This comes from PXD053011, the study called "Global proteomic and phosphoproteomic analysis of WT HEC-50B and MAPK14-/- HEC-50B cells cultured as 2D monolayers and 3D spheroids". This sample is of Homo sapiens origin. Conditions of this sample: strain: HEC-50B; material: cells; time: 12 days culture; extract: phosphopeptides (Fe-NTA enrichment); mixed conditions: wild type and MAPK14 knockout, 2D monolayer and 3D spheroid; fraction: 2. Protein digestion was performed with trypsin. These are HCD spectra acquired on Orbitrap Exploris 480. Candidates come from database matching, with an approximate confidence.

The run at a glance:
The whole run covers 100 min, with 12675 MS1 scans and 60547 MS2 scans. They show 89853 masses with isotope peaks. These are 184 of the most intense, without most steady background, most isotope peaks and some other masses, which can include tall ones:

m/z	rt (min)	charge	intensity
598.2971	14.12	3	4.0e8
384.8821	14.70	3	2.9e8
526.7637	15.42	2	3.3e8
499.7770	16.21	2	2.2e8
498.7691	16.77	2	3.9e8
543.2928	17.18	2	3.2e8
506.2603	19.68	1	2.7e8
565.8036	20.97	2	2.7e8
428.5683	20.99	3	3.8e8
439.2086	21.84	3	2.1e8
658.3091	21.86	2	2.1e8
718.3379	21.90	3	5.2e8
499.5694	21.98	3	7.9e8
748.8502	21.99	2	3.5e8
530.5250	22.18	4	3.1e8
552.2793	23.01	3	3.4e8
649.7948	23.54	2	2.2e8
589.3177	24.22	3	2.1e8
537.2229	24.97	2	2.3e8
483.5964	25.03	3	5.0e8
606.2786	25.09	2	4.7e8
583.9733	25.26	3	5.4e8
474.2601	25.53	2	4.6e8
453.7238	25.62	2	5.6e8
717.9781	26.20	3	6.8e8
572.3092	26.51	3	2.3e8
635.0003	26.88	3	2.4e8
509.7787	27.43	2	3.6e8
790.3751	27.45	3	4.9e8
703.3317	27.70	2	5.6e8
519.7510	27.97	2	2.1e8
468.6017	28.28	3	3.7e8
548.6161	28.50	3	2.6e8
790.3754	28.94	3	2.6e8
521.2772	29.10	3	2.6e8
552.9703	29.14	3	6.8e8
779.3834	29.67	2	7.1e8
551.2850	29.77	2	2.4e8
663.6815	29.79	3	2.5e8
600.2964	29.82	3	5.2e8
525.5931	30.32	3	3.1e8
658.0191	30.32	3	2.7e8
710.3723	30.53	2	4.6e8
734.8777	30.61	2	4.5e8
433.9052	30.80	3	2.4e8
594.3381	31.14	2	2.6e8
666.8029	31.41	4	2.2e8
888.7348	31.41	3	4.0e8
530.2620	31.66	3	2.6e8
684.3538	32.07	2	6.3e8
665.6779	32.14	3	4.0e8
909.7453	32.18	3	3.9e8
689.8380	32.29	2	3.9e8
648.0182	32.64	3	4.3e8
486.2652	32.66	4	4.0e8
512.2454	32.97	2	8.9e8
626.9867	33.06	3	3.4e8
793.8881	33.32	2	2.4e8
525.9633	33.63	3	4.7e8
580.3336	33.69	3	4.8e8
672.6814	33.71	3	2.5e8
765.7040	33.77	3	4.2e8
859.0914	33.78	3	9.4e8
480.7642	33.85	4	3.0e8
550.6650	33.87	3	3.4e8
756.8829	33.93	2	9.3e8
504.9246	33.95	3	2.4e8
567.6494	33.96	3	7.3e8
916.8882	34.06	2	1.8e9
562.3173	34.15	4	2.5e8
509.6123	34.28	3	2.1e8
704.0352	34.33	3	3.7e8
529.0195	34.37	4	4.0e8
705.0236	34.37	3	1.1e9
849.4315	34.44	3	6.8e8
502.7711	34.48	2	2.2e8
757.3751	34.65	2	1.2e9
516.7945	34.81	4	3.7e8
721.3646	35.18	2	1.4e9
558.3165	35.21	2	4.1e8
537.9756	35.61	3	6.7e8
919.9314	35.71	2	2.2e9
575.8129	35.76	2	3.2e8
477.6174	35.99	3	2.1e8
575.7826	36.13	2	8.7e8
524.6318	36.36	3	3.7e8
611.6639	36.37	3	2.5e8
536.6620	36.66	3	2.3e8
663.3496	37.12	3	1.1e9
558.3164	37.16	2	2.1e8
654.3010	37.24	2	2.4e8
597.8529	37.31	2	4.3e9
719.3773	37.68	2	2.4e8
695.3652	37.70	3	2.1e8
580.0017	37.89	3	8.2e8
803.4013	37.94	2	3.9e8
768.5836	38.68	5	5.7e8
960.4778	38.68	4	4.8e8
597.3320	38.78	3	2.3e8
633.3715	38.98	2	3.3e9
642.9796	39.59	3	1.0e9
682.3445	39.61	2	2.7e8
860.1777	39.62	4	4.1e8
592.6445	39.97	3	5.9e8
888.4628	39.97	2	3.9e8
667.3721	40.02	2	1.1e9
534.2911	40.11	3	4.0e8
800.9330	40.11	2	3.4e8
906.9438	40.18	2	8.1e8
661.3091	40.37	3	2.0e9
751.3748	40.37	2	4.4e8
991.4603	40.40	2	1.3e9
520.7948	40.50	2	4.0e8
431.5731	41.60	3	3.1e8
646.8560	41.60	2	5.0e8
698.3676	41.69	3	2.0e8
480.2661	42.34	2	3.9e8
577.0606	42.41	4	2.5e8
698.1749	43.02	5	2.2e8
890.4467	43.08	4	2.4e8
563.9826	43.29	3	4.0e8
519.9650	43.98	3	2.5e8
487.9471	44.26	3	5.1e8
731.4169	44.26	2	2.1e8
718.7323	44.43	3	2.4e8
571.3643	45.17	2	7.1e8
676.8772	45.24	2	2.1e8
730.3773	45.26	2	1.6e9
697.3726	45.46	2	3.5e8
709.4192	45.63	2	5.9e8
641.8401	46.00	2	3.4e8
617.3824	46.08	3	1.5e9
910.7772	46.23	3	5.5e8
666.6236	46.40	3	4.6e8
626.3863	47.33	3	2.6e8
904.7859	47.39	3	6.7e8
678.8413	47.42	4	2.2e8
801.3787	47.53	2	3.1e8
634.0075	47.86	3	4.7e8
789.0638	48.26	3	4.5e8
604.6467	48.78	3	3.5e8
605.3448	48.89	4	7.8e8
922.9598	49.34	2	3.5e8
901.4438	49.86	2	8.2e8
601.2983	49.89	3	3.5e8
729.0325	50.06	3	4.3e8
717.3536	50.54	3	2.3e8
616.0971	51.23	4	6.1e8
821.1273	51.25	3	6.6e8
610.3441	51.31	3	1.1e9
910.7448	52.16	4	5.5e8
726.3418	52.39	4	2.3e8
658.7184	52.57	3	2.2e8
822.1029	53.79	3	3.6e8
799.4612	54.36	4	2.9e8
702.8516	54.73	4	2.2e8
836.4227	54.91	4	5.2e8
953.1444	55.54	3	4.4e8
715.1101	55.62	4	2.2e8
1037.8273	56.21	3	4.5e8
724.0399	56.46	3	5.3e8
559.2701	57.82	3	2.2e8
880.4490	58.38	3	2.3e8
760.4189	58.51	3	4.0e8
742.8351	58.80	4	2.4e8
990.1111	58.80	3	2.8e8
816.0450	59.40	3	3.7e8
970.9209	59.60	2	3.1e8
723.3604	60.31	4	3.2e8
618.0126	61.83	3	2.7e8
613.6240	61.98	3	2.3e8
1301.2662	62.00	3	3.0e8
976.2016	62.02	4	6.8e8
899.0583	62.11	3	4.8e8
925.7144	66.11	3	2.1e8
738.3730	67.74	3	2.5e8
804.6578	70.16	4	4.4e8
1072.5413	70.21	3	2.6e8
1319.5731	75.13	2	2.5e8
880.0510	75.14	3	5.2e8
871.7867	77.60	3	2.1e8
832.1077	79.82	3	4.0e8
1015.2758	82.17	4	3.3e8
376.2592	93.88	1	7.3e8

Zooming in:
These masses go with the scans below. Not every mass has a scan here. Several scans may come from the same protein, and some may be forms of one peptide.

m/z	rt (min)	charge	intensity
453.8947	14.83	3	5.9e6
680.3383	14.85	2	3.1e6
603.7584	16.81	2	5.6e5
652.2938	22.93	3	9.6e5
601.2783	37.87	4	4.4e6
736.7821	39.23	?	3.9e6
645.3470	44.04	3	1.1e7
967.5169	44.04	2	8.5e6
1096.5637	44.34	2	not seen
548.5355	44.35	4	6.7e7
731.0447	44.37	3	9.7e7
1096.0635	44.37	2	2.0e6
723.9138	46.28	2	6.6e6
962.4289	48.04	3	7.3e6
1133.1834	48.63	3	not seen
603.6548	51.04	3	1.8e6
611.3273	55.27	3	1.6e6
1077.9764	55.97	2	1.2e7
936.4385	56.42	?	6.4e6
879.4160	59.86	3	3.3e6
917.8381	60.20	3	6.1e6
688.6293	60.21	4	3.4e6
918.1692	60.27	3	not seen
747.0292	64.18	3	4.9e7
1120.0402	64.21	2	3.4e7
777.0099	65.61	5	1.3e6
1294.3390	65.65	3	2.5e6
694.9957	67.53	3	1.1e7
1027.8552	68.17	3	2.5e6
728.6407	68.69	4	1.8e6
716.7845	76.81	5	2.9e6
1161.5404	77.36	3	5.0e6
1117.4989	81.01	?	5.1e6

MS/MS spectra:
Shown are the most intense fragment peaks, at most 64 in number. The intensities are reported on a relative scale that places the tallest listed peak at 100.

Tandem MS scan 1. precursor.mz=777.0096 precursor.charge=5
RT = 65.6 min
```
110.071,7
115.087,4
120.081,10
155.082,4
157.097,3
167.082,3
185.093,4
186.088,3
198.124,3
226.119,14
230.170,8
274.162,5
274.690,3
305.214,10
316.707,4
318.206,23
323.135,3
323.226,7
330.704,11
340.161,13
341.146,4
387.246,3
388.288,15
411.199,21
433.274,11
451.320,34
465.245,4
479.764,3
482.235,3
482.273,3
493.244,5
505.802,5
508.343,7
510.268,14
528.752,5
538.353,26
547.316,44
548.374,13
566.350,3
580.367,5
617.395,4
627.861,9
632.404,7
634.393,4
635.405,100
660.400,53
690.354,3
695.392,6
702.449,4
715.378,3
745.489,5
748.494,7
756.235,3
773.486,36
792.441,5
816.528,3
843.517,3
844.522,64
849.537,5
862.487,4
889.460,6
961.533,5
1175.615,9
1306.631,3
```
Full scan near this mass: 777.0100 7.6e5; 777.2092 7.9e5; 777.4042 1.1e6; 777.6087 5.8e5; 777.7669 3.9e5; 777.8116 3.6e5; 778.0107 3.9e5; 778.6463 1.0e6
Identified fragments:
ion	m/z
y1	451.320
y2	538.353
y3	635.405
y3^2	318.206
y4	748.494
y5	849.537
y9^2	843.517
b1	433.274
b2	547.316
b3	660.400
b4	773.486
b5	844.522
y3-18	617.395
a3	632.404
a4	745.489
a5	816.528
internal PS-28	157.097
internal PS-18	167.082
internal PS	185.093
internal NA	186.088
internal PQ-28	198.124
internal PQ	226.119
internal PQN	340.161
internal APQN	411.199
internal PQNAV	510.268
F immonium	120.081
tag ion	305.214
Ranking:
  [TMTpro]-QNLLAPQNAVS[Phospho]SEETNDFK[TMTpro]QETLPSK[TMTpro] [0.35]
  [TMTpro]-QNLLAPQNAVSS[Phospho]EETNDFK[TMTpro]QETLPSK[TMTpro] [0.35]
  [TMTpro]-QNLLAPQNAVSSEET[Phospho]NDFK[TMTpro]QETLPSK[TMTpro] [0.20]
Same sequence; the site is what is uncertain.
From: Osteopontin (SPP1, P10451)

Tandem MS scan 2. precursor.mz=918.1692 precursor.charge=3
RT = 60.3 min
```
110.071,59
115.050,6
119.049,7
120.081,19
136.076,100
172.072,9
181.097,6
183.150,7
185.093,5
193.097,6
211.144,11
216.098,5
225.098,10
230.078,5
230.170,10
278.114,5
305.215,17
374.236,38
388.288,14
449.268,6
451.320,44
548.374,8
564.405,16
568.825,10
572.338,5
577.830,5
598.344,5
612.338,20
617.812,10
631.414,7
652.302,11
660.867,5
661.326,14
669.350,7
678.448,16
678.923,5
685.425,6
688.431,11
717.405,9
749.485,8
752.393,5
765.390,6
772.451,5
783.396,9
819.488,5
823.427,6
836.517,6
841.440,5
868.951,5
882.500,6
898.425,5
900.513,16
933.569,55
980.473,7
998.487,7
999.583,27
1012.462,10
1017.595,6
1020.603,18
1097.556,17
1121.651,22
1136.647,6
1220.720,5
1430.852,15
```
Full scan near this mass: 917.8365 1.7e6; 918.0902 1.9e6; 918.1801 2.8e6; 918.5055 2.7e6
Identified fragments:
ion	m/z
y1	451.320
y2	564.405
y3	678.448
y4	749.485
y5	836.517
y6	933.569
y7	1020.603
y8	1121.651
y9	1220.720
y11	1430.852
b4	783.396
b6	998.487
b7	1097.556
b8^2	617.812
b9^2	661.326
y5-17	819.488
b3-98	572.338
b3-18	652.302
b4-98	685.425
b4-18	765.390
b5-98	772.451
b6-98	900.513
b6-18	980.473
b7-98	999.583
b8-98	1136.647
b8-98^2	568.825
b9-98^2	612.338
b10-98^2	660.867
b11-98^2	717.405
internal PL-28	183.150
internal SP	185.093
internal PL	211.144
internal SQ	216.098
internal HS	225.098
H immonium	110.071
tag ion	305.215
Ranking:
  [TMTpro]-S[Phospho]PTLSQVHSPLVTSPSANLK[TMTpro] selected as M+1 [0.99]
From: B-cell CLL/lymphoma 9-like protein (BCL9L, Q86UU0)

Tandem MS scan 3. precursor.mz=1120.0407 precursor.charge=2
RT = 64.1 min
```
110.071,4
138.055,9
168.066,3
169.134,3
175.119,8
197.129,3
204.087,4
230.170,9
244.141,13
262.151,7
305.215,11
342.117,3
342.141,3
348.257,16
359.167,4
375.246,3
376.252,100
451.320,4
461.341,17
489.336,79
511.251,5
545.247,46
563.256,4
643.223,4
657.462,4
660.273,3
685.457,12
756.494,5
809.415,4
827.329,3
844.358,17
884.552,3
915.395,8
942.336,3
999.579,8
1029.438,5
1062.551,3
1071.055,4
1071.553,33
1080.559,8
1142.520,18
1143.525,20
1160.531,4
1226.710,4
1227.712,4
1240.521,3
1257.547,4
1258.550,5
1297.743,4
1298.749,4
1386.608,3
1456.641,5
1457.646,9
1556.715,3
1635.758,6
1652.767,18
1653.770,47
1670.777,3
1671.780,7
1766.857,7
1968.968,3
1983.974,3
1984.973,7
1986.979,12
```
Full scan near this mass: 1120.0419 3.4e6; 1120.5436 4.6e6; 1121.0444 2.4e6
Identified fragments:
ion	m/z
y1	175.119
y2	342.117
y4	643.223
y7	942.336
b1	376.252
b2	489.336
b4	685.457
b5	756.494
b6	884.552
b7	999.579
b9	1226.710
b10	1297.743
y2-98	244.141
y3-98	359.167
y4-98	545.247
y5-98	660.273
y7-98	844.358
y8-98	915.395
y9-98	1029.438
y10-98	1142.520
y11-98	1257.547
y13-98	1456.641
y15-98	1652.767
a1	348.257
a2	461.341
a4	657.462
precursor-98^2	1071.055
internal PV-28	169.134
internal PV	197.129
internal PVAQD	511.251
tag ion	305.215
y10-98 13C	1143.525
b9 13C	1227.712
y11-98 13C	1258.550
b10 13C	1298.749
y13-98 13C	1457.646
Ranking:
  [TMTpro]-AIPVAQDLNAPSDWDS[Phospho]R [0.99]
From: Osteopontin (SPP1, P10451)

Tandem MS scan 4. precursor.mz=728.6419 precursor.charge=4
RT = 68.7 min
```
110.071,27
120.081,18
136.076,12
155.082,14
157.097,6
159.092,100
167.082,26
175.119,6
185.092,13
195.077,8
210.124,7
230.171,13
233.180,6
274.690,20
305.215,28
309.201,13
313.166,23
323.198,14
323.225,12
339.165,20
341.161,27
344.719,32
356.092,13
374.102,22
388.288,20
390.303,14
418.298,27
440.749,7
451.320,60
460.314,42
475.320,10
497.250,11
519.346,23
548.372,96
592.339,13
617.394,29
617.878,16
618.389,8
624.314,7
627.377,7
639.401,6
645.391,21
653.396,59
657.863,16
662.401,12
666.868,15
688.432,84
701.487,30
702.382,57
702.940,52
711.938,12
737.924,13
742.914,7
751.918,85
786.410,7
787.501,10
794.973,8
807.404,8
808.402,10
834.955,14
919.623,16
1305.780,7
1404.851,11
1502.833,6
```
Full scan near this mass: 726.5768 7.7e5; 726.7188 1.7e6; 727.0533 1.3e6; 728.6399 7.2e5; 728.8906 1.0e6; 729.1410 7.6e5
Identified fragments:
ion	m/z
y1	451.320
y2	548.372
y2^2	274.690
y4	786.410
y17^4	624.314
b1	418.298
b6^2	666.868
b7^2	702.382
b8	1502.833
b8^2	751.918
y3-98	617.394
y3-98^2	309.201
y4-98	688.432
y4-98^2	344.719
y5-98	787.501
b3-98	919.623
b3-98^2	460.314
b5-18^2	592.339
b6-98^2	617.878
b6-18^2	657.863
b7-98	1305.780
b7-98^2	653.396
b8-98	1404.851
b8-18^2	742.914
b10-98^2	794.973
b10-18^2	834.955
a1	390.303
internal PG	155.082
internal PS-28	157.097
internal PS-18	167.082
internal PS	185.092
internal PSPG	339.165
internal PGW	341.161
W immonium	159.092
tag ion	305.215
Ranking:
  [TMTpro]-LK[TMTpro]S[Phospho]PSMAVPSPGWVAS[Phospho]PK[TMTpro] [0.98]
From: B-cell CLL/lymphoma 9-like protein (BCL9L, Q86UU0)

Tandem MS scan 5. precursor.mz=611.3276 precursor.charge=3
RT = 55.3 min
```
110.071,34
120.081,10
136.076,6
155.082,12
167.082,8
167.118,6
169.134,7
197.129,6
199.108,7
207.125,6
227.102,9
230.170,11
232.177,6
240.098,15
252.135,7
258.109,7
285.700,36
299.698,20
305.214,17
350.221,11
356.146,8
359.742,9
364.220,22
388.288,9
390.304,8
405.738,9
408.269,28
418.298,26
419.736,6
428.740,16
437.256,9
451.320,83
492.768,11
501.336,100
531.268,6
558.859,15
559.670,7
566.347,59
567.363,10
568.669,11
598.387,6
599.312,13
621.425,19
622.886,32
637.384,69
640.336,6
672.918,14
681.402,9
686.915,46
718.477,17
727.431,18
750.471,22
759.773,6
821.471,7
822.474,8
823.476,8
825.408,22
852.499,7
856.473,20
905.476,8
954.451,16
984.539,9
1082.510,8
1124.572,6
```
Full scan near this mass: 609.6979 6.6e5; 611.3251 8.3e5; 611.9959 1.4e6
Identified fragments:
ion	m/z
b2	501.336
b3	598.387
b4	727.431
b5	856.473
H immonium	110.071
tag ion	305.214
Ranking:
  [TMTpro]-VPPEENQRHHQR selected as M+1 [0.35]
From: Voltage-dependent P/Q-type calcium channel subunit alpha-1A (CACNA1A, O00555), if the peptide is right

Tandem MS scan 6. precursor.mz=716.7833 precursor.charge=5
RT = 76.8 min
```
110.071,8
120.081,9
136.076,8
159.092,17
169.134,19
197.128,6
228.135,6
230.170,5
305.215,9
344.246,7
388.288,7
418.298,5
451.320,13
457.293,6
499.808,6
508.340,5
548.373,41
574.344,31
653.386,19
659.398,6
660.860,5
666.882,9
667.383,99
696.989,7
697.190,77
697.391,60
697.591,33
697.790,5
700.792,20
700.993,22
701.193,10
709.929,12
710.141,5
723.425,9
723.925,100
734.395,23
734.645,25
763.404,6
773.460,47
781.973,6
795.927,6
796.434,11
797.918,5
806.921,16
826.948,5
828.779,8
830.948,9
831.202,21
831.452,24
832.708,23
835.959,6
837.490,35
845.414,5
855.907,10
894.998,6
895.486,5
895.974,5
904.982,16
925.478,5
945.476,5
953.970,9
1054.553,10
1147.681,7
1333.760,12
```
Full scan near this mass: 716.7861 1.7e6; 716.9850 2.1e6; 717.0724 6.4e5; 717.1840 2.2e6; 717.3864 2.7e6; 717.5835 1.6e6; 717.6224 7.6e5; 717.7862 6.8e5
Identified fragments:
ion	m/z
y6	653.386
b3	574.344
b11	1333.760
Y immonium	136.076
tag ion	305.215
Ranking:
  [TMTpro]-TAPVQAPPAPVIVTETPEPAM[Oxidation]TSGVYRPPGAR selected as M+2 [0.25]
  [TMTpro]-TAPVQ[Deamidated]APPAPVIVTETPEPAM[Oxidation]TSGVYRPPGAR selected as M+1 [0.10]
The extra dalton could be deamidation or an isotope peak.
From: Protein CDV3 homolog (CDV3, Q9UKY7), if the peptide is right

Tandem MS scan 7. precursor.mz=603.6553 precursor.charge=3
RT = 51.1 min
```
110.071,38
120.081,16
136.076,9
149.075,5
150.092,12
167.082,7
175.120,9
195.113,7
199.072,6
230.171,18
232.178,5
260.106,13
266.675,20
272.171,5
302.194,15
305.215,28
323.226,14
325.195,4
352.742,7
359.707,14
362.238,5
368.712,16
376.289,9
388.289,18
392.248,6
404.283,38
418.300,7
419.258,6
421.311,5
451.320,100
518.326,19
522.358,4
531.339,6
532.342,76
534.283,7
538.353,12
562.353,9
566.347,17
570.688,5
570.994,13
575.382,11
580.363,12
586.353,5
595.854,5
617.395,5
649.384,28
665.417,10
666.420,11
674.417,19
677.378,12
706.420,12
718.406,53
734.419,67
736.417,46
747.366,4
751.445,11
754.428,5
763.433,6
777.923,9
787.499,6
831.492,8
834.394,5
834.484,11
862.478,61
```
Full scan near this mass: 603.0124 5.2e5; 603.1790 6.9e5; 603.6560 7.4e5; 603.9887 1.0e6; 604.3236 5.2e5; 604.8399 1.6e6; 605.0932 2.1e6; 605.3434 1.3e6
Identified fragments:
ion	m/z
y1	451.320
y2	580.363
y3	747.366
y4	834.394
b1	404.283
b2	532.342
b4	734.419
b5	862.478
y2-18	562.353
y3-98	649.384
y3-98^2	325.195
y4-98	736.417
y4-98^2	368.712
b3-17	586.353
a1	376.289
a3	575.382
a4	706.420
a5	834.484
precursor-98^3	570.994
internal MQ	260.106
tag ion	305.215
Ranking:
  [TMTpro]-VQAMQISS[Phospho]EK[TMTpro] [0.98]
From: Protein CDV3 homolog (CDV3, Q9UKY7)

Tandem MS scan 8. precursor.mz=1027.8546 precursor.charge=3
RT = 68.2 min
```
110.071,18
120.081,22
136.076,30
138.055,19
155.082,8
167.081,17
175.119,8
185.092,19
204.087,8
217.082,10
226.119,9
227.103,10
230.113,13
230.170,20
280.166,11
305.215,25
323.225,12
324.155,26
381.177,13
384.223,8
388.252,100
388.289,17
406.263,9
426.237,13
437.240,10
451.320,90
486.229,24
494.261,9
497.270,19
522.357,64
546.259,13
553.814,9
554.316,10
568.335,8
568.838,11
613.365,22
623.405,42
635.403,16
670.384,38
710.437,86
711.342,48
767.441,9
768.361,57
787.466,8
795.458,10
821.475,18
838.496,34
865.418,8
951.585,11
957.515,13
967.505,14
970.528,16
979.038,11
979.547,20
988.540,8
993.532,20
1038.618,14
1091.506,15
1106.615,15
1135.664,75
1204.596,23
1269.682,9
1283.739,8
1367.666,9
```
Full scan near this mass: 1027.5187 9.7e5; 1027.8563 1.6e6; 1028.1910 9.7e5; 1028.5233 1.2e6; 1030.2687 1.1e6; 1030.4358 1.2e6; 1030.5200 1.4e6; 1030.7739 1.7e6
Identified fragments:
ion	m/z
y1	451.320
y2	522.357
y3	623.405
y4	710.437
y5	838.496
y6	951.585
y7	1038.618
y8	1135.664
y8^2	568.335
b1	486.229
b3	711.342
b4	768.361
b5	865.418
b7	1091.506
b8	1204.596
b9	1367.666
y5-17	821.475
b3-98	613.365
b4-98	670.384
b5-98	767.441
b7-98	993.532
b8-98	1106.615
b9-98	1269.682
internal GP	155.082
internal PS-18	167.081
internal PS	185.092
internal DT	217.082
internal PQ	226.119
internal PE	227.103
internal TQ	230.113
internal PPE	324.155
internal GPPE	381.177
internal PSLQ	426.237
internal PPEI	437.240
F immonium	120.081
Y immonium	136.076
tag ion	305.215
y8^2 13C	568.838
Ranking:
  [TMTpro]-T[Phospho]PQGPPEIYSDTQFPSLQSTAK[TMTpro] selected as M+1 [0.98]
From: Protein CDV3 homolog (CDV3, Q9UKY7)

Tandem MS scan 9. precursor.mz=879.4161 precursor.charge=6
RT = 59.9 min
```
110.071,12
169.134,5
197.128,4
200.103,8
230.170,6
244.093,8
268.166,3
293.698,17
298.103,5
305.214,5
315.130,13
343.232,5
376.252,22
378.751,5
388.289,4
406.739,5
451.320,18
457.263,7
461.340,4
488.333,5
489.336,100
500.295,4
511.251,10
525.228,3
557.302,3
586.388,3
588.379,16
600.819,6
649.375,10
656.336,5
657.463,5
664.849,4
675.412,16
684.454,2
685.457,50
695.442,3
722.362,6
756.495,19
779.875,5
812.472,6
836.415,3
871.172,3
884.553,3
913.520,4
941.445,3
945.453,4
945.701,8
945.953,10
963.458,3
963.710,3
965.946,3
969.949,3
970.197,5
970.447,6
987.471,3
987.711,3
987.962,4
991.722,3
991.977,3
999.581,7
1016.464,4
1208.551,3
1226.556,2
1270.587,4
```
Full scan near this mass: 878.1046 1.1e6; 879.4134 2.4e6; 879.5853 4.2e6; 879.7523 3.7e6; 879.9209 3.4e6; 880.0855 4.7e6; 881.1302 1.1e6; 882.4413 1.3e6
Identified fragments:
ion	m/z
y1	451.320
y2	588.379
y3	675.412
y4	812.472
y4^2	406.739
y5	913.520
y5^2	457.263
y7^2	557.302
y8^2	600.819
y9^2	664.849
y10^2	722.362
y11^2	779.875
y12^2	836.415
b1	376.252
b2	489.336
b3	586.388
b4	685.457
b5	756.495
b6	884.553
b7	999.581
y9-17^2	656.336
a2	461.340
a4	657.463
internal PV-28	169.134
internal PV	197.128
internal AQ	200.103
internal QD	244.093
internal PVA	268.166
internal AQD	315.130
internal PVAQD	511.251
H immonium	110.071
tag ion	305.214
Ranking:
  [TMTpro]-AIPVAQDLNAPS[Phospho]DWDSRGK[TMTpro]DS[Phospho]YETSQLDDQSAETHSHK[TMTpro] [0.10]
  [TMTpro]-AIPVAQDLNAPS[Phospho]DWDS[Phospho]RGK[TMTpro]DSYETSQLDDQSAETHSHK[TMTpro] [0.10]
  [TMTpro]-AIPVAQDLNAPSDWDS[Phospho]RGK[TMTpro]DS[Phospho]YETSQLDDQSAETHSHK[TMTpro] [0.10]
  [TMTpro]-AIPVAQDLNAPSDWDSRGK[TMTpro]DS[Phospho]YETS[Phospho]QLDDQSAETHSHK[TMTpro] [0.10]
Same sequence; the site is what is uncertain.
From: Osteopontin (SPP1, P10451), if the peptide is right

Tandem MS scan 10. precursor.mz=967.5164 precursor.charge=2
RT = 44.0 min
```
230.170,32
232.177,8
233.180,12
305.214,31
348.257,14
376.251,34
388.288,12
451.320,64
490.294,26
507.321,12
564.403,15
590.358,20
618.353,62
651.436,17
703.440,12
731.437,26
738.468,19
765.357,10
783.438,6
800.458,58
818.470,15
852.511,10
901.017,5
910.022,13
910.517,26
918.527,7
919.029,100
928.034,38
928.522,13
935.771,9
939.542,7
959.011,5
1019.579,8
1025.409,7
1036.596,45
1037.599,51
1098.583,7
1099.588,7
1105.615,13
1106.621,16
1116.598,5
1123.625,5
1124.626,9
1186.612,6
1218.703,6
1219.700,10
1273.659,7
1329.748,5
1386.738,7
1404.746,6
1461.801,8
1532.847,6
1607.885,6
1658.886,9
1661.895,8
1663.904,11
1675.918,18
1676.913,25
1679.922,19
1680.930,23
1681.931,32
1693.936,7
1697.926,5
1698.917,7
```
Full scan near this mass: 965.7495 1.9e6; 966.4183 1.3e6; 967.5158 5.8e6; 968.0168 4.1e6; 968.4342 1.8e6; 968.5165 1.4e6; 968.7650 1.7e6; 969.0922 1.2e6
Identified fragments:
ion	m/z
y1	451.320
y2	564.403
y3	651.436
y4	738.468
y5	852.511
y6	939.542
y7	1036.596
b1	376.251
b2	490.294
b3	618.353
b4	731.437
y8-98	1105.615
y9-98	1218.703
b5-98	800.458
b8-98	1098.583
a1	348.257
a3	590.358
a4	703.440
precursor-98^2	918.527
precursor-17^2	959.011
tag ion	305.214
y7 13C	1037.599
b8-98 13C	1099.588
y8-98 13C	1106.621
Ranking:
  [TMTpro]-ANQIS[Phospho]PSNSSLK[TMTpro] [0.99]
From: B-cell CLL/lymphoma 9-like protein (BCL9L, Q86UU0)

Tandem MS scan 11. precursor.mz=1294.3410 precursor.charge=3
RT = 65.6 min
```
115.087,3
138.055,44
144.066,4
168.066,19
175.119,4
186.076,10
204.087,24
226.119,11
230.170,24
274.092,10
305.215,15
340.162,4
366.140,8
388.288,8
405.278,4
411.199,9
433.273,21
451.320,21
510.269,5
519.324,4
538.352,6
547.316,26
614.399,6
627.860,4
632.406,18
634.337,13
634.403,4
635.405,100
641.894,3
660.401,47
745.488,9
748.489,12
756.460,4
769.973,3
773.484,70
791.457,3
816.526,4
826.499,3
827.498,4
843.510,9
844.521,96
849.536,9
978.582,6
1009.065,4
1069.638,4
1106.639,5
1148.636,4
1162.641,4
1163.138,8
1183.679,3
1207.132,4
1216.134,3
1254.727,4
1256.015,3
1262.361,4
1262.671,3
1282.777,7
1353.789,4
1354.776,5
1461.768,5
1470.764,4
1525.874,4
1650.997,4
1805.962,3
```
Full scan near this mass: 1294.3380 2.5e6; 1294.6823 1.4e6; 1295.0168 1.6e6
Identified fragments:
ion	m/z
y1	451.320
y2	538.352
y3	635.405
y4	748.489
y5	849.536
y6	978.582
y7	1106.639
y8^2	769.973
y9^2	843.510
b1	433.273
b2	547.316
b3	660.401
b4	773.484
b5	844.521
b7	1069.638
b8	1183.679
b10	1353.789
b4-17	756.460
b5-17	827.498
a1	405.278
a2	519.324
a3	632.406
a4	745.488
a5	816.526
internal PQ	226.119
internal PQN	340.162
internal APQN	411.199
internal PQNAV	510.269
internal K[TMTpro]QET	791.457
tag ion	305.215
Ranking:
  [TMTpro]-QNLLAPQNAVSS[Phospho]EETNDFK[TMTpro]QETLPSK[TMTpro] [0.40]
  [TMTpro]-QNLLAPQNAVS[Phospho]SEETNDFK[TMTpro]QETLPSK[TMTpro] [0.35]
  [TMTpro]-QNLLAPQNAVSSEET[Phospho]NDFK[TMTpro]QETLPSK[TMTpro] [0.20]
Same sequence; the site is what is uncertain.
From: Osteopontin (SPP1, P10451)

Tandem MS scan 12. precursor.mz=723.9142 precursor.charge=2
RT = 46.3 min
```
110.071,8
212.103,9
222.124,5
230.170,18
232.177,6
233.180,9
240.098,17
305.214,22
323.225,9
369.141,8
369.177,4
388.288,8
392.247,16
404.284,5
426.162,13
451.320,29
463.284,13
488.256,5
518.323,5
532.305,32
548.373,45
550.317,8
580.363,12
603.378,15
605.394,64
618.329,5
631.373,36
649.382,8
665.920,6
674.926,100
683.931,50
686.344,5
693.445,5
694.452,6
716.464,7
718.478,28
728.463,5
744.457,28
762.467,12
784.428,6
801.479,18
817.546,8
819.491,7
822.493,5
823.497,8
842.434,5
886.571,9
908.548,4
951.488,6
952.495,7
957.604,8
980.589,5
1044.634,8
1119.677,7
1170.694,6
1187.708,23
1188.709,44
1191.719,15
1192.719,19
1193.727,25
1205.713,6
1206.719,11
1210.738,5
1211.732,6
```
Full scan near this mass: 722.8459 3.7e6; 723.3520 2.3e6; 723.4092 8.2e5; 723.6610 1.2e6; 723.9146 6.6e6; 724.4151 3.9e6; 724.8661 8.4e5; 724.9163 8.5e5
Identified fragments:
ion	m/z
y1	451.320
y2	548.373
y3	605.394
y4	718.478
y5	817.546
b1	392.247
b2	463.284
b5	842.434
y6-98	886.571
y7-98	957.604
b3-98	532.305
b4-98	631.373
b5-98	744.457
b6-98	801.479
precursor-98^2	674.926
tag ion	305.214
Ranking:
  [TMTpro]-SAS[Phospho]VLGPK[TMTpro] [0.99]
From: Voltage-dependent P/Q-type calcium channel subunit alpha-1A (CACNA1A, O00555)

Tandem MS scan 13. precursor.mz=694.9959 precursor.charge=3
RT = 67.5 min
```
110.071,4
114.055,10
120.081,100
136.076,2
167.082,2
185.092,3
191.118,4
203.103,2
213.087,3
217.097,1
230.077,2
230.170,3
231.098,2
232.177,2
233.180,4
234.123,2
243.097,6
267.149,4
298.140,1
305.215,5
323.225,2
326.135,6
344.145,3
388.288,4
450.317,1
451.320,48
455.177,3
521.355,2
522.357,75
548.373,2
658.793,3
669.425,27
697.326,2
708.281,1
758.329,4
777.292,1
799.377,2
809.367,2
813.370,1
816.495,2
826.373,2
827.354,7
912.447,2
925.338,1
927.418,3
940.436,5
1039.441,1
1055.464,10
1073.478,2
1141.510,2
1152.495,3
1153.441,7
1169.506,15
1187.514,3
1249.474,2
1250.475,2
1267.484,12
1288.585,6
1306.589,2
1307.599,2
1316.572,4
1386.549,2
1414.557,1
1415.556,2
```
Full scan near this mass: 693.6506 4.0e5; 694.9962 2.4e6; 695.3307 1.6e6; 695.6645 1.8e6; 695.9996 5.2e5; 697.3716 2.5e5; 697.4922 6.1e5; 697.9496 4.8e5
Identified fragments:
ion	m/z
y1	451.320
y2	522.357
y3	669.425
y4	816.495
b1	114.055
b2	243.097
b3	344.145
b6	758.329
b7	925.338
b9	1153.441
b10	1267.484
b11	1414.557
b3-18	326.135
b4-18	455.177
b7-98	827.354
b8-98	940.436
b9-98	1055.464
b10-98	1169.506
b10-18	1249.474
b11-98	1316.572
b11-98^2	658.793
a11	1386.549
internal ET-28	203.103
internal ET-18	213.087
internal DN	230.077
internal ET	231.098
F immonium	120.081
tag ion	305.215
b10-18 13C	1250.475
b11 13C	1415.556
Ranking:
  [Acetyl]-AETEERS[Phospho]LDNFFAK[TMTpro] [0.95]
From: Protein CDV3 homolog (CDV3, Q9UKY7)

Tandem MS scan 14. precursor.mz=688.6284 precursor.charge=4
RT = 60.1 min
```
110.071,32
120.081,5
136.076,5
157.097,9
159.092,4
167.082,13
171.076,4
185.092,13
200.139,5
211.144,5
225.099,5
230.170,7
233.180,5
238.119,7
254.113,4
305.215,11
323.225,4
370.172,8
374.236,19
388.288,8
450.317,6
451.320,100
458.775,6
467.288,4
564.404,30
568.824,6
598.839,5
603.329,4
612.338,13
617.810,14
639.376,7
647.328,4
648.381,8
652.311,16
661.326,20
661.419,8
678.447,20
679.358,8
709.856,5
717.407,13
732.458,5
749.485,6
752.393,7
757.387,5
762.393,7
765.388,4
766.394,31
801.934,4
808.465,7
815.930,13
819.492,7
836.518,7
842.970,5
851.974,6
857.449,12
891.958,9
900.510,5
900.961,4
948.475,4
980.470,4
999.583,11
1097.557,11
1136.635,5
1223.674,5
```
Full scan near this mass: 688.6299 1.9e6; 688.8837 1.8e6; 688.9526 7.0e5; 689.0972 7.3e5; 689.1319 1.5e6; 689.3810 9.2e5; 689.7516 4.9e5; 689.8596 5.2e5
Identified fragments:
ion	m/z
y1	451.320
y2	564.404
y3	678.447
y4	749.485
y5	836.518
y6^2	467.288
b7	1097.557
b8^2	617.810
b9^2	661.326
b10^2	709.856
b11^2	766.394
b12^2	815.930
y3-17	661.419
y4-17	732.458
y5-17	819.492
y6-17^2	458.775
b4-18	765.388
b6-98	900.510
b6-18	980.470
b7-98	999.583
b8-98	1136.635
b8-98^2	568.824
b9-98	1223.674
b9-98^2	612.338
b11-98^2	717.407
b11-18^2	757.387
b13-18^2	857.449
b14-18^2	900.961
internal SP-28	157.097
internal SP-18	167.082
internal SP	185.092
internal PL	211.144
internal HS	225.099
internal PSAN	370.172
H immonium	110.071
tag ion	305.215
Ranking:
  [TMTpro]-S[Phospho]PTLSQVHSPLVTSPSANLK[TMTpro] [0.99]
From: B-cell CLL/lymphoma 9-like protein (BCL9L, Q86UU0)

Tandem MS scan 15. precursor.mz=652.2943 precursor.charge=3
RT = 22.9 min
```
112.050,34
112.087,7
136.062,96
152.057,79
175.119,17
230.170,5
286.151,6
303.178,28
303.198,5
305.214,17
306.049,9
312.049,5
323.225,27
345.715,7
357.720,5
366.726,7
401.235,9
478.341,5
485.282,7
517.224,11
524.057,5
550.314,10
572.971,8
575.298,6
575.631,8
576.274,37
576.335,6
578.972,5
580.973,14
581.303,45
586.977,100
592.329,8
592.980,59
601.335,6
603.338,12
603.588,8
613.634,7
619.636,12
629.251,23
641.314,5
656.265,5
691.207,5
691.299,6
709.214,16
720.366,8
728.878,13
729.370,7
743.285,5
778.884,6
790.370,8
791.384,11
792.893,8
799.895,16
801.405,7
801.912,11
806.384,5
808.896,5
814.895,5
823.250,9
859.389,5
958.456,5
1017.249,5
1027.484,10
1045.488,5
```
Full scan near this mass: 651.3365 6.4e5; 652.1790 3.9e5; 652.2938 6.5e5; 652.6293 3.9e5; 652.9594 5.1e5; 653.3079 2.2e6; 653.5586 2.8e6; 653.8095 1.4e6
Identified fragments:
ion	m/z
y1	175.119
y2	303.178
y5	576.274
y6	691.299
y7	790.370
b3^2	366.726
y2-17	286.151
y8-98	859.389
y9-98	958.456
b3-18^2	357.720
b4-98^2	401.235
b8-98^2	641.314
precursor-98^3	619.636
R-17 immonium	112.087
tag ion	305.214
Ranking:
  [TMTpro]-RDRS[Phospho]VS[Phospho]VDSGEQR [0.99]
From: B-cell CLL/lymphoma 9-like protein (BCL9L, Q86UU0)

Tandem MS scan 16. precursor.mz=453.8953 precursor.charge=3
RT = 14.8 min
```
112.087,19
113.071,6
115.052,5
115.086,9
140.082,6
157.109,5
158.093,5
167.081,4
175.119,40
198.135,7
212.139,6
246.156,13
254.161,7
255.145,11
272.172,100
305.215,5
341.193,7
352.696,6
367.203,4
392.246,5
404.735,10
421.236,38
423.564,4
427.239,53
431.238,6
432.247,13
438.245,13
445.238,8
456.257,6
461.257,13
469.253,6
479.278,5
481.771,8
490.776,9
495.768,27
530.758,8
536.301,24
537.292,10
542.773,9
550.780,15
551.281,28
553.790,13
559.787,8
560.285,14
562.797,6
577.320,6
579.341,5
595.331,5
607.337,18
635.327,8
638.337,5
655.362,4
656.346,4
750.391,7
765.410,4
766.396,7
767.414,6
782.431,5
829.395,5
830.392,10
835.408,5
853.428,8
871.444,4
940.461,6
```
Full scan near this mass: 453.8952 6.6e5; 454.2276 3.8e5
Identified fragments:
ion	m/z
y1	175.119
y2	272.172
b1	392.246
b2	479.278
b3	536.301
b4	607.337
b6	765.410
b7^2	461.257
y1-18	157.109
y1-17	158.093
y2-18	254.161
y2-17	255.145
y3-98	341.193
y6-98	655.362
b8-98^2	495.768
a4	579.341
precursor-98^3	421.236
R-17 immonium	112.087
tag ion	305.215
Ranking:
  [TMTpro]-SSGATGRS[Phospho]PR [0.99]
From: Voltage-dependent P/Q-type calcium channel subunit alpha-1A (CACNA1A, O00555)

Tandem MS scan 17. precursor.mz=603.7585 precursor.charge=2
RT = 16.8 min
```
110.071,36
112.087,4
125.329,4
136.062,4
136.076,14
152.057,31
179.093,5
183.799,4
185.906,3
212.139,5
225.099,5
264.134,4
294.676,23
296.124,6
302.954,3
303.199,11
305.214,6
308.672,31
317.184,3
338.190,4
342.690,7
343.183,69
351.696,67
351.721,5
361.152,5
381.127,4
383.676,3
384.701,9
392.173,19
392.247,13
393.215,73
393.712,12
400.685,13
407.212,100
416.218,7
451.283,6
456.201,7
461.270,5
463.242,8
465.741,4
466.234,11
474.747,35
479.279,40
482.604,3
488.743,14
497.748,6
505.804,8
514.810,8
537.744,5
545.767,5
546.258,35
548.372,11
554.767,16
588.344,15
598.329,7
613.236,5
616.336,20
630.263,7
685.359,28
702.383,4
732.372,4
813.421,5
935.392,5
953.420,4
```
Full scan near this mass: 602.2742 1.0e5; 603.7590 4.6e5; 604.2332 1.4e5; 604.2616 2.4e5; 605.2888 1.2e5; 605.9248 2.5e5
Identified fragments:
ion	m/z
y2	296.124
b1	392.247
b2	479.279
b3	616.336
b4^2	392.173
b5^2	456.201
y5-98	630.263
b2-18	461.270
b3-18	598.329
b4-98	685.359
b4-98^2	343.183
b5-98	813.421
b5-98^2	407.212
b6-98^2	488.743
a2	451.283
a3	588.344
precursor-98^2	554.767
internal SH	225.099
H immonium	110.071
Y immonium	136.076
tag ion	305.214
Ranking:
  [TMTpro]-SSHS[Phospho]QYN [0.99]
From: Protein CDV3 homolog (CDV3, Q9UKY7)

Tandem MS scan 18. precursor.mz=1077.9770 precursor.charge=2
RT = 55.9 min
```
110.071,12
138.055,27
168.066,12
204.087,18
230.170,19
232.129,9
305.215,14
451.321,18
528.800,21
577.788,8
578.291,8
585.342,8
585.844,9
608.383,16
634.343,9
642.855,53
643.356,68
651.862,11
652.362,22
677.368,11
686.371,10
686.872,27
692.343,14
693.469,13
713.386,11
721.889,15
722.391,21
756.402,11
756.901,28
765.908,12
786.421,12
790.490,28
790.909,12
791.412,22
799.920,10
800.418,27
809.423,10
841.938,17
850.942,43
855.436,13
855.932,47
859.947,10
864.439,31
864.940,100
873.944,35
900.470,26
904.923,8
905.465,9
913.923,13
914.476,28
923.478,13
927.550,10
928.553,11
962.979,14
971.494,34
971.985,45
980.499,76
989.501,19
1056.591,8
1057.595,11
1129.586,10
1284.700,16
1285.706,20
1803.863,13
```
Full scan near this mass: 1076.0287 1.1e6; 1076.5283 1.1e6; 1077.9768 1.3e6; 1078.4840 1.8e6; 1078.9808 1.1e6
Identified fragments:
ion	m/z
y2	232.129
b2	608.383
b4-98	790.490
b5-98	927.550
b6-98	1056.591
b7-98^2	585.342
b8-98	1284.700
b8-98^2	642.855
b9-98^2	686.371
b10-98^2	721.889
b14-98^2	962.979
a3	693.469
H immonium	110.071
tag ion	305.215
b7-98^2 13C	585.844
b8-98^2 13C	643.356
b10-98^2 13C	722.391
b5-98 13C	928.553
b8-98 13C	1285.706
Ranking:
  [TMTpro]-FRIS[Phospho]HELDSASS[Phospho]EVN [0.60]
  [TMTpro]-FRIS[Phospho]HELDSAS[Phospho]SEVN [0.40]
Same sequence; the site is what is uncertain.
From: Osteopontin (SPP1, P10451)

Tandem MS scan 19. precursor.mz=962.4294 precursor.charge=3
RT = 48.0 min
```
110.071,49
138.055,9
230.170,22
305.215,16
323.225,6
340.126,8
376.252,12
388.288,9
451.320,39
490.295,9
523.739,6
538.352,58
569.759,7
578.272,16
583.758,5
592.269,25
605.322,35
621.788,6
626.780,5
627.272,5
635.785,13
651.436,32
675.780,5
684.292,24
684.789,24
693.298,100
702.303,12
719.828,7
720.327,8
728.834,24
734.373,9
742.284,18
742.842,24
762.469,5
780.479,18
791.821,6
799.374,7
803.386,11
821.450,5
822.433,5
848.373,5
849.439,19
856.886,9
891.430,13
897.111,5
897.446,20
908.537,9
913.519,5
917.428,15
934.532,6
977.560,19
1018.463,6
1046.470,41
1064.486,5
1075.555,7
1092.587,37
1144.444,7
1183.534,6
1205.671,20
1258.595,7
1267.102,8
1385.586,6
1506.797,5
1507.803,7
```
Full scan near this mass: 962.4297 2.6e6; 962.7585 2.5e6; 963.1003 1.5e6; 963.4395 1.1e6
Identified fragments:
ion	m/z
y1	451.320
y2	538.352
y3	651.436
y4	780.479
y5	908.537
b1	376.252
b2	490.295
b3	605.322
b7	1144.444
b10^2	742.284
b11^2	791.821
y4-18	762.469
y6-98	977.560
y7-98	1092.587
y8-98	1205.671
y11-98	1506.797
y12-98^2	822.433
b5-98	803.386
b6-98	917.428
b7-98	1046.470
b8-98	1183.534
b8-98^2	592.269
b9-98^2	635.785
b10-98	1385.586
b10-98^2	693.298
b12-98^2	799.374
b13-98^2	856.886
internal HSD	340.126
H immonium	110.071
tag ion	305.215
y11-98 13C	1507.803
Ranking:
  [TMTpro]-ANDES[Phospho]NEHSDVIDS[Phospho]QELSK[TMTpro] [0.99]
From: Osteopontin (SPP1, P10451)

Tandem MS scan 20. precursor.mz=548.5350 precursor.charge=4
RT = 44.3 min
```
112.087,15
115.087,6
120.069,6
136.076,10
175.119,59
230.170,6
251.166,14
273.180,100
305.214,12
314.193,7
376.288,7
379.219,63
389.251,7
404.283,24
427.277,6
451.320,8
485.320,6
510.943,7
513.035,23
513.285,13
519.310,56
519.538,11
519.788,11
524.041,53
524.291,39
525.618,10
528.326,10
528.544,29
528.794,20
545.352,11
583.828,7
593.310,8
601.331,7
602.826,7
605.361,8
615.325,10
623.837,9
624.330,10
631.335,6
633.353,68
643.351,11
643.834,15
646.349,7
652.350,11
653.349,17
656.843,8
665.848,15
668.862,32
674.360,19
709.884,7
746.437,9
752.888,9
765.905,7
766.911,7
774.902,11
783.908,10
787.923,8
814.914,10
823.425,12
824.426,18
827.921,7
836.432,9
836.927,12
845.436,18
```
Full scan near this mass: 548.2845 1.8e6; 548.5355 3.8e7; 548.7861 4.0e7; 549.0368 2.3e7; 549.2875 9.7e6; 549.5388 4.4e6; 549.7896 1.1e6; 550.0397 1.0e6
Identified fragments:
ion	m/z
y1	175.119
y4	545.352
y4^2	273.180
y6^2	379.219
b1	404.283
b2	519.310
b3	633.353
b4	746.437
b7^2	583.828
y2-17	314.193
y3-17	427.277
y4-17	528.326
y5-17	643.351
y10-98^2	623.837
y11-98^2	674.360
y13-98^2	787.923
y14-98^2	845.436
b9-98^2	668.862
b11-98^2	774.902
a1	376.288
a3	605.361
precursor-98^4	524.041
R-17 immonium	112.087
Y immonium	136.076
tag ion	305.214
precursor-98^4 13C	524.291
Ranking:
  [TMTpro]-VDNLTYRTS[Phospho]PDTLRR [0.90]
  [TMTpro]-VDNLTYRT[Phospho]SPDTLRR [0.05]
Same sequence; the site is what is uncertain.
From: Serine/arginine-rich splicing factor 2 (SRSF2, Q01130)

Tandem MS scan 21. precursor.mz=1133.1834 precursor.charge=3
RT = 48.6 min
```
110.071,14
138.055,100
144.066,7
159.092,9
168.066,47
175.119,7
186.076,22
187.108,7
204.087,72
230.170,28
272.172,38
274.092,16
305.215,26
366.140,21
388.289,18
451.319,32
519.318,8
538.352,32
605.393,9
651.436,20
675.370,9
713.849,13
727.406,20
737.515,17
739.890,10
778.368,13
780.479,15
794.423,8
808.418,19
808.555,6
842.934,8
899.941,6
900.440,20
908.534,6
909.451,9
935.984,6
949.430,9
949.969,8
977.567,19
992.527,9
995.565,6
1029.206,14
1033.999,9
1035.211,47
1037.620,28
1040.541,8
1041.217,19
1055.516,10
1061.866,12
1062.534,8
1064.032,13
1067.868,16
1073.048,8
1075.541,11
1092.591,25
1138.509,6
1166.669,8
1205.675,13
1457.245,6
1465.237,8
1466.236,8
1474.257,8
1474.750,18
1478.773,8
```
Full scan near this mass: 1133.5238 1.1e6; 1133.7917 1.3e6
Relative to scan 19, this peptide measures about 512.26 Da heavier. Recurring here: scan 19's y1, y2, y3, y4 and y5.
Identified fragments:
ion	m/z
y1	451.319
y2	538.352
y3	651.436
y4	780.479
y5	908.534
y6	1075.541
b1	737.515
b2	808.555
b4	1037.620
b4^2	519.318
b5	1166.669
y6-98	977.567
y7-98	1092.591
y8-98	1205.675
b7-98^2	675.370
b8-98	1478.773
b8-98^2	739.890
b9-98^2	808.418
b11-98^2	949.430
b13-98^2	1055.516
H immonium	110.071
tag ion	305.215
Ranking:
  [TMTpro]-K[TMTpro]ANDES[Phospho]NEHS[Phospho]DVIDS[Phospho]QELSK[TMTpro] [0.95]
From: Osteopontin (SPP1, P10451)

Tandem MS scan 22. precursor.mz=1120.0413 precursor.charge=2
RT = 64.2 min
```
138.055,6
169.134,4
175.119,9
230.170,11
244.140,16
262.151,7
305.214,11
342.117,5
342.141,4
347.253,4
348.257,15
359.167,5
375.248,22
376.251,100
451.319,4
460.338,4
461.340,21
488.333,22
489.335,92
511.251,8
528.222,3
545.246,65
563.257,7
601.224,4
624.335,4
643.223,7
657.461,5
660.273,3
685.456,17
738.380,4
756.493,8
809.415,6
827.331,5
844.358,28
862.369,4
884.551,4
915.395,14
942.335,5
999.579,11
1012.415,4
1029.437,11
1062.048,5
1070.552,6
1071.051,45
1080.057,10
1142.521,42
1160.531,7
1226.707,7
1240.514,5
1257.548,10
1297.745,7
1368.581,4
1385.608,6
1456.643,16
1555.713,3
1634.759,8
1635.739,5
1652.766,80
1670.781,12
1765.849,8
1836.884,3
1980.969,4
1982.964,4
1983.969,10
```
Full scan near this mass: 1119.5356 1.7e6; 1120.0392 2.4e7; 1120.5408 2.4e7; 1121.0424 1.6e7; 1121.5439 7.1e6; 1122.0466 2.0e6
Same precursor as scan 3 and at about the same time. The peaks in common include that scan's b6, b7, b9, b10, y1, y2, y4 and y7.
Identified fragments:
ion	m/z
y1	175.119
y2	342.117
y4	643.223
y7	942.335
b1	376.251
b2	489.335
b4	685.456
b5	756.493
b6	884.551
b7	999.579
b9	1226.707
b10	1297.745
y2-98	244.140
y3-98	359.167
y4-98	545.246
y5-98	660.273
y7-98	844.358
y8-98	915.395
y9-98	1029.437
y10-98	1142.521
y11-98	1257.548
y12-98	1385.608
y13-98	1456.643
y14-98	1555.713
y15-98	1652.766
y16-98	1765.849
a1	348.257
a2	461.340
a4	657.461
precursor-98^2	1071.051
internal PVAQD	511.251
internal PSDWD	601.224
internal PVAQDL	624.335
tag ion	305.214
Ranking:
  [TMTpro]-AIPVAQDLNAPSDWDS[Phospho]R [0.99]
From: Osteopontin (SPP1, P10451)

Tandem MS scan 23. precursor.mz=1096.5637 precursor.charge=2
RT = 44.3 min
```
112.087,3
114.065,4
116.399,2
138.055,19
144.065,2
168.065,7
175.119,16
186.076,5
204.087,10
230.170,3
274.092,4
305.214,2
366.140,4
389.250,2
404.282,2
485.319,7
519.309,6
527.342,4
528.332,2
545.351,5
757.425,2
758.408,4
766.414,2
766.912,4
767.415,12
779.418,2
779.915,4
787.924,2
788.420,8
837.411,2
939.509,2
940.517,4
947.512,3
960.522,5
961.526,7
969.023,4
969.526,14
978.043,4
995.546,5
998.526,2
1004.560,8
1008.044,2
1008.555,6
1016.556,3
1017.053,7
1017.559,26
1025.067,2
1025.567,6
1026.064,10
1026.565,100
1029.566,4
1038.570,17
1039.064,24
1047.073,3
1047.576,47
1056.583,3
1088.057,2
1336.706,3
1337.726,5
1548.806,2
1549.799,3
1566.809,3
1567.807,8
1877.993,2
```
Identified fragments:
ion	m/z
y1	175.119
y4	545.351
y6	757.425
b1	404.282
b2	519.309
y4-18	527.342
y13-98^2	787.924
b9-98	1336.706
b11-98	1548.806
precursor-98^2	1047.073
R-17 immonium	112.087
tag ion	305.214
y13-98^2 13C	788.420
precursor-98^2 13C	1047.576
b11-98 13C	1549.799
Ranking:
  [TMTpro]-VDNLTYRTS[Phospho]PDTLRR selected as M+1 [0.65]
  [TMTpro]-VDNLT[Phospho]YRTSPDTLRR selected as M+1 [0.10]
  [TMTpro]-VDNLTYRT[Phospho]SPDTLRR selected as M+1 [0.10]
Same sequence; the site is what is uncertain.
From: Serine/arginine-rich splicing factor 2 (SRSF2, Q01130)

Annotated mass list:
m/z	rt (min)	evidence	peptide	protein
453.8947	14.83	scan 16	[TMTpro]-SSGATGRS[Phospho]PR	CACNA1A
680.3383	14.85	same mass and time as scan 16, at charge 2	[TMTpro]-SSGATGRS[Phospho]PR	CACNA1A
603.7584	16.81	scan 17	[TMTpro]-SSHS[Phospho]QYN	CDV3
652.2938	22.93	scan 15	[TMTpro]-RDRS[Phospho]VS[Phospho]VDSGEQR	BCL9L
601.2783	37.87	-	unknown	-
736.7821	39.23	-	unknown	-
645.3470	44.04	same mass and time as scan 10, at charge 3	[TMTpro]-ANQIS[Phospho]PSNSSLK[TMTpro]	BCL9L
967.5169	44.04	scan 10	[TMTpro]-ANQIS[Phospho]PSNSSLK[TMTpro]	BCL9L
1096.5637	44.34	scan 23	[TMTpro]-VDNLTYRTS[Phospho]PDTLRR selected as M+1 (site uncertain)	SRSF2
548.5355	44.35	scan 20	[TMTpro]-VDNLTYRTS[Phospho]PDTLRR (site uncertain)	SRSF2
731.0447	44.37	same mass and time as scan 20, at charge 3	[TMTpro]-VDNLTYRTS[Phospho]PDTLRR (site uncertain)	SRSF2
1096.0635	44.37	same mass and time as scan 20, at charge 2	[TMTpro]-VDNLTYRTS[Phospho]PDTLRR (site uncertain)	SRSF2
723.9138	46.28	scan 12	[TMTpro]-SAS[Phospho]VLGPK[TMTpro]	CACNA1A
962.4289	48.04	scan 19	[TMTpro]-ANDES[Phospho]NEHSDVIDS[Phospho]QELSK[TMTpro]	SPP1
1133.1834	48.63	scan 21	[TMTpro]-K[TMTpro]ANDES[Phospho]NEHS[Phospho]DVIDS[Phospho]QELSK[TMTpro]	SPP1
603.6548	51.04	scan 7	[TMTpro]-VQAMQISS[Phospho]EK[TMTpro]	CDV3
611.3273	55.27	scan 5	[TMTpro]-VPPEENQRHHQR selected as M+1 (only a guess)	CACNA1A, if the peptide is right
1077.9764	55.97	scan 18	[TMTpro]-FRIS[Phospho]HELDSASS[Phospho]EVN (site uncertain)	SPP1
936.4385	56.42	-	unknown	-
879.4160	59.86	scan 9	[TMTpro]-AIPVAQDLNAPS[Phospho]DWDSRGK[TMTpro]DS[Phospho]YETSQLDDQSAETHSHK[TMTpro] (only a guess)	SPP1, if the peptide is right
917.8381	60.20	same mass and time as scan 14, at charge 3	[TMTpro]-S[Phospho]PTLSQVHSPLVTSPSANLK[TMTpro]	BCL9L
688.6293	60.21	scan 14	[TMTpro]-S[Phospho]PTLSQVHSPLVTSPSANLK[TMTpro]	BCL9L
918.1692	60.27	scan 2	[TMTpro]-S[Phospho]PTLSQVHSPLVTSPSANLK[TMTpro] selected as M+1	BCL9L
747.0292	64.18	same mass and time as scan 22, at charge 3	[TMTpro]-AIPVAQDLNAPSDWDS[Phospho]R	SPP1
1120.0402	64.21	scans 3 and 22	[TMTpro]-AIPVAQDLNAPSDWDS[Phospho]R	SPP1
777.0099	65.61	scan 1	[TMTpro]-QNLLAPQNAVS[Phospho]SEETNDFK[TMTpro]QETLPSK[TMTpro] (site uncertain)	SPP1
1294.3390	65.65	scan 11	[TMTpro]-QNLLAPQNAVSS[Phospho]EETNDFK[TMTpro]QETLPSK[TMTpro] (site uncertain)	SPP1
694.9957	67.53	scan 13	[Acetyl]-AETEERS[Phospho]LDNFFAK[TMTpro]	CDV3
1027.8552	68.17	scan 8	[TMTpro]-T[Phospho]PQGPPEIYSDTQFPSLQSTAK[TMTpro] selected as M+1	CDV3
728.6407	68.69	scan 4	[TMTpro]-LK[TMTpro]S[Phospho]PSMAVPSPGWVAS[Phospho]PK[TMTpro]	BCL9L
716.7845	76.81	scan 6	[TMTpro]-TAPVQAPPAPVIVTETPEPAM[Oxidation]TSGVYRPPGAR selected as M+2 (only a guess)	CDV3, if the peptide is right
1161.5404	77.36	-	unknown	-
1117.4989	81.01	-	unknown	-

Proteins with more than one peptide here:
- Scans 1, 3, 11, 18, 19, 21 and 22: 5 peptides of Osteopontin (SPP1, P10451). These scans cover residues 52-77, 204-220, 249-268 and 300-314 of its 314 residues. Scan 9 may belong here too.
- Scans 2, 4, 10, 14 and 15: 4 peptides of B-cell CLL/lymphoma 9-like protein (BCL9L, Q86UU0). These scans cover residues 84-95, 113-125, 934-953 and 995-1012 of its 1499 residues.
- Scans 7, 8, 13 and 17: 4 peptides of Protein CDV3 homolog (CDV3, Q9UKY7). These scans cover residues 2-15, 100-109, 182-203 and 252-258 of its 258 residues. Scan 6 may belong here too.
- Scans 12 and 16: 2 peptides of Voltage-dependent P/Q-type calcium channel subunit alpha-1A (CACNA1A, O00555). These scans cover residues 2124-2131 and 2444-2453 of its 2506 residues. Scan 5 may belong here too.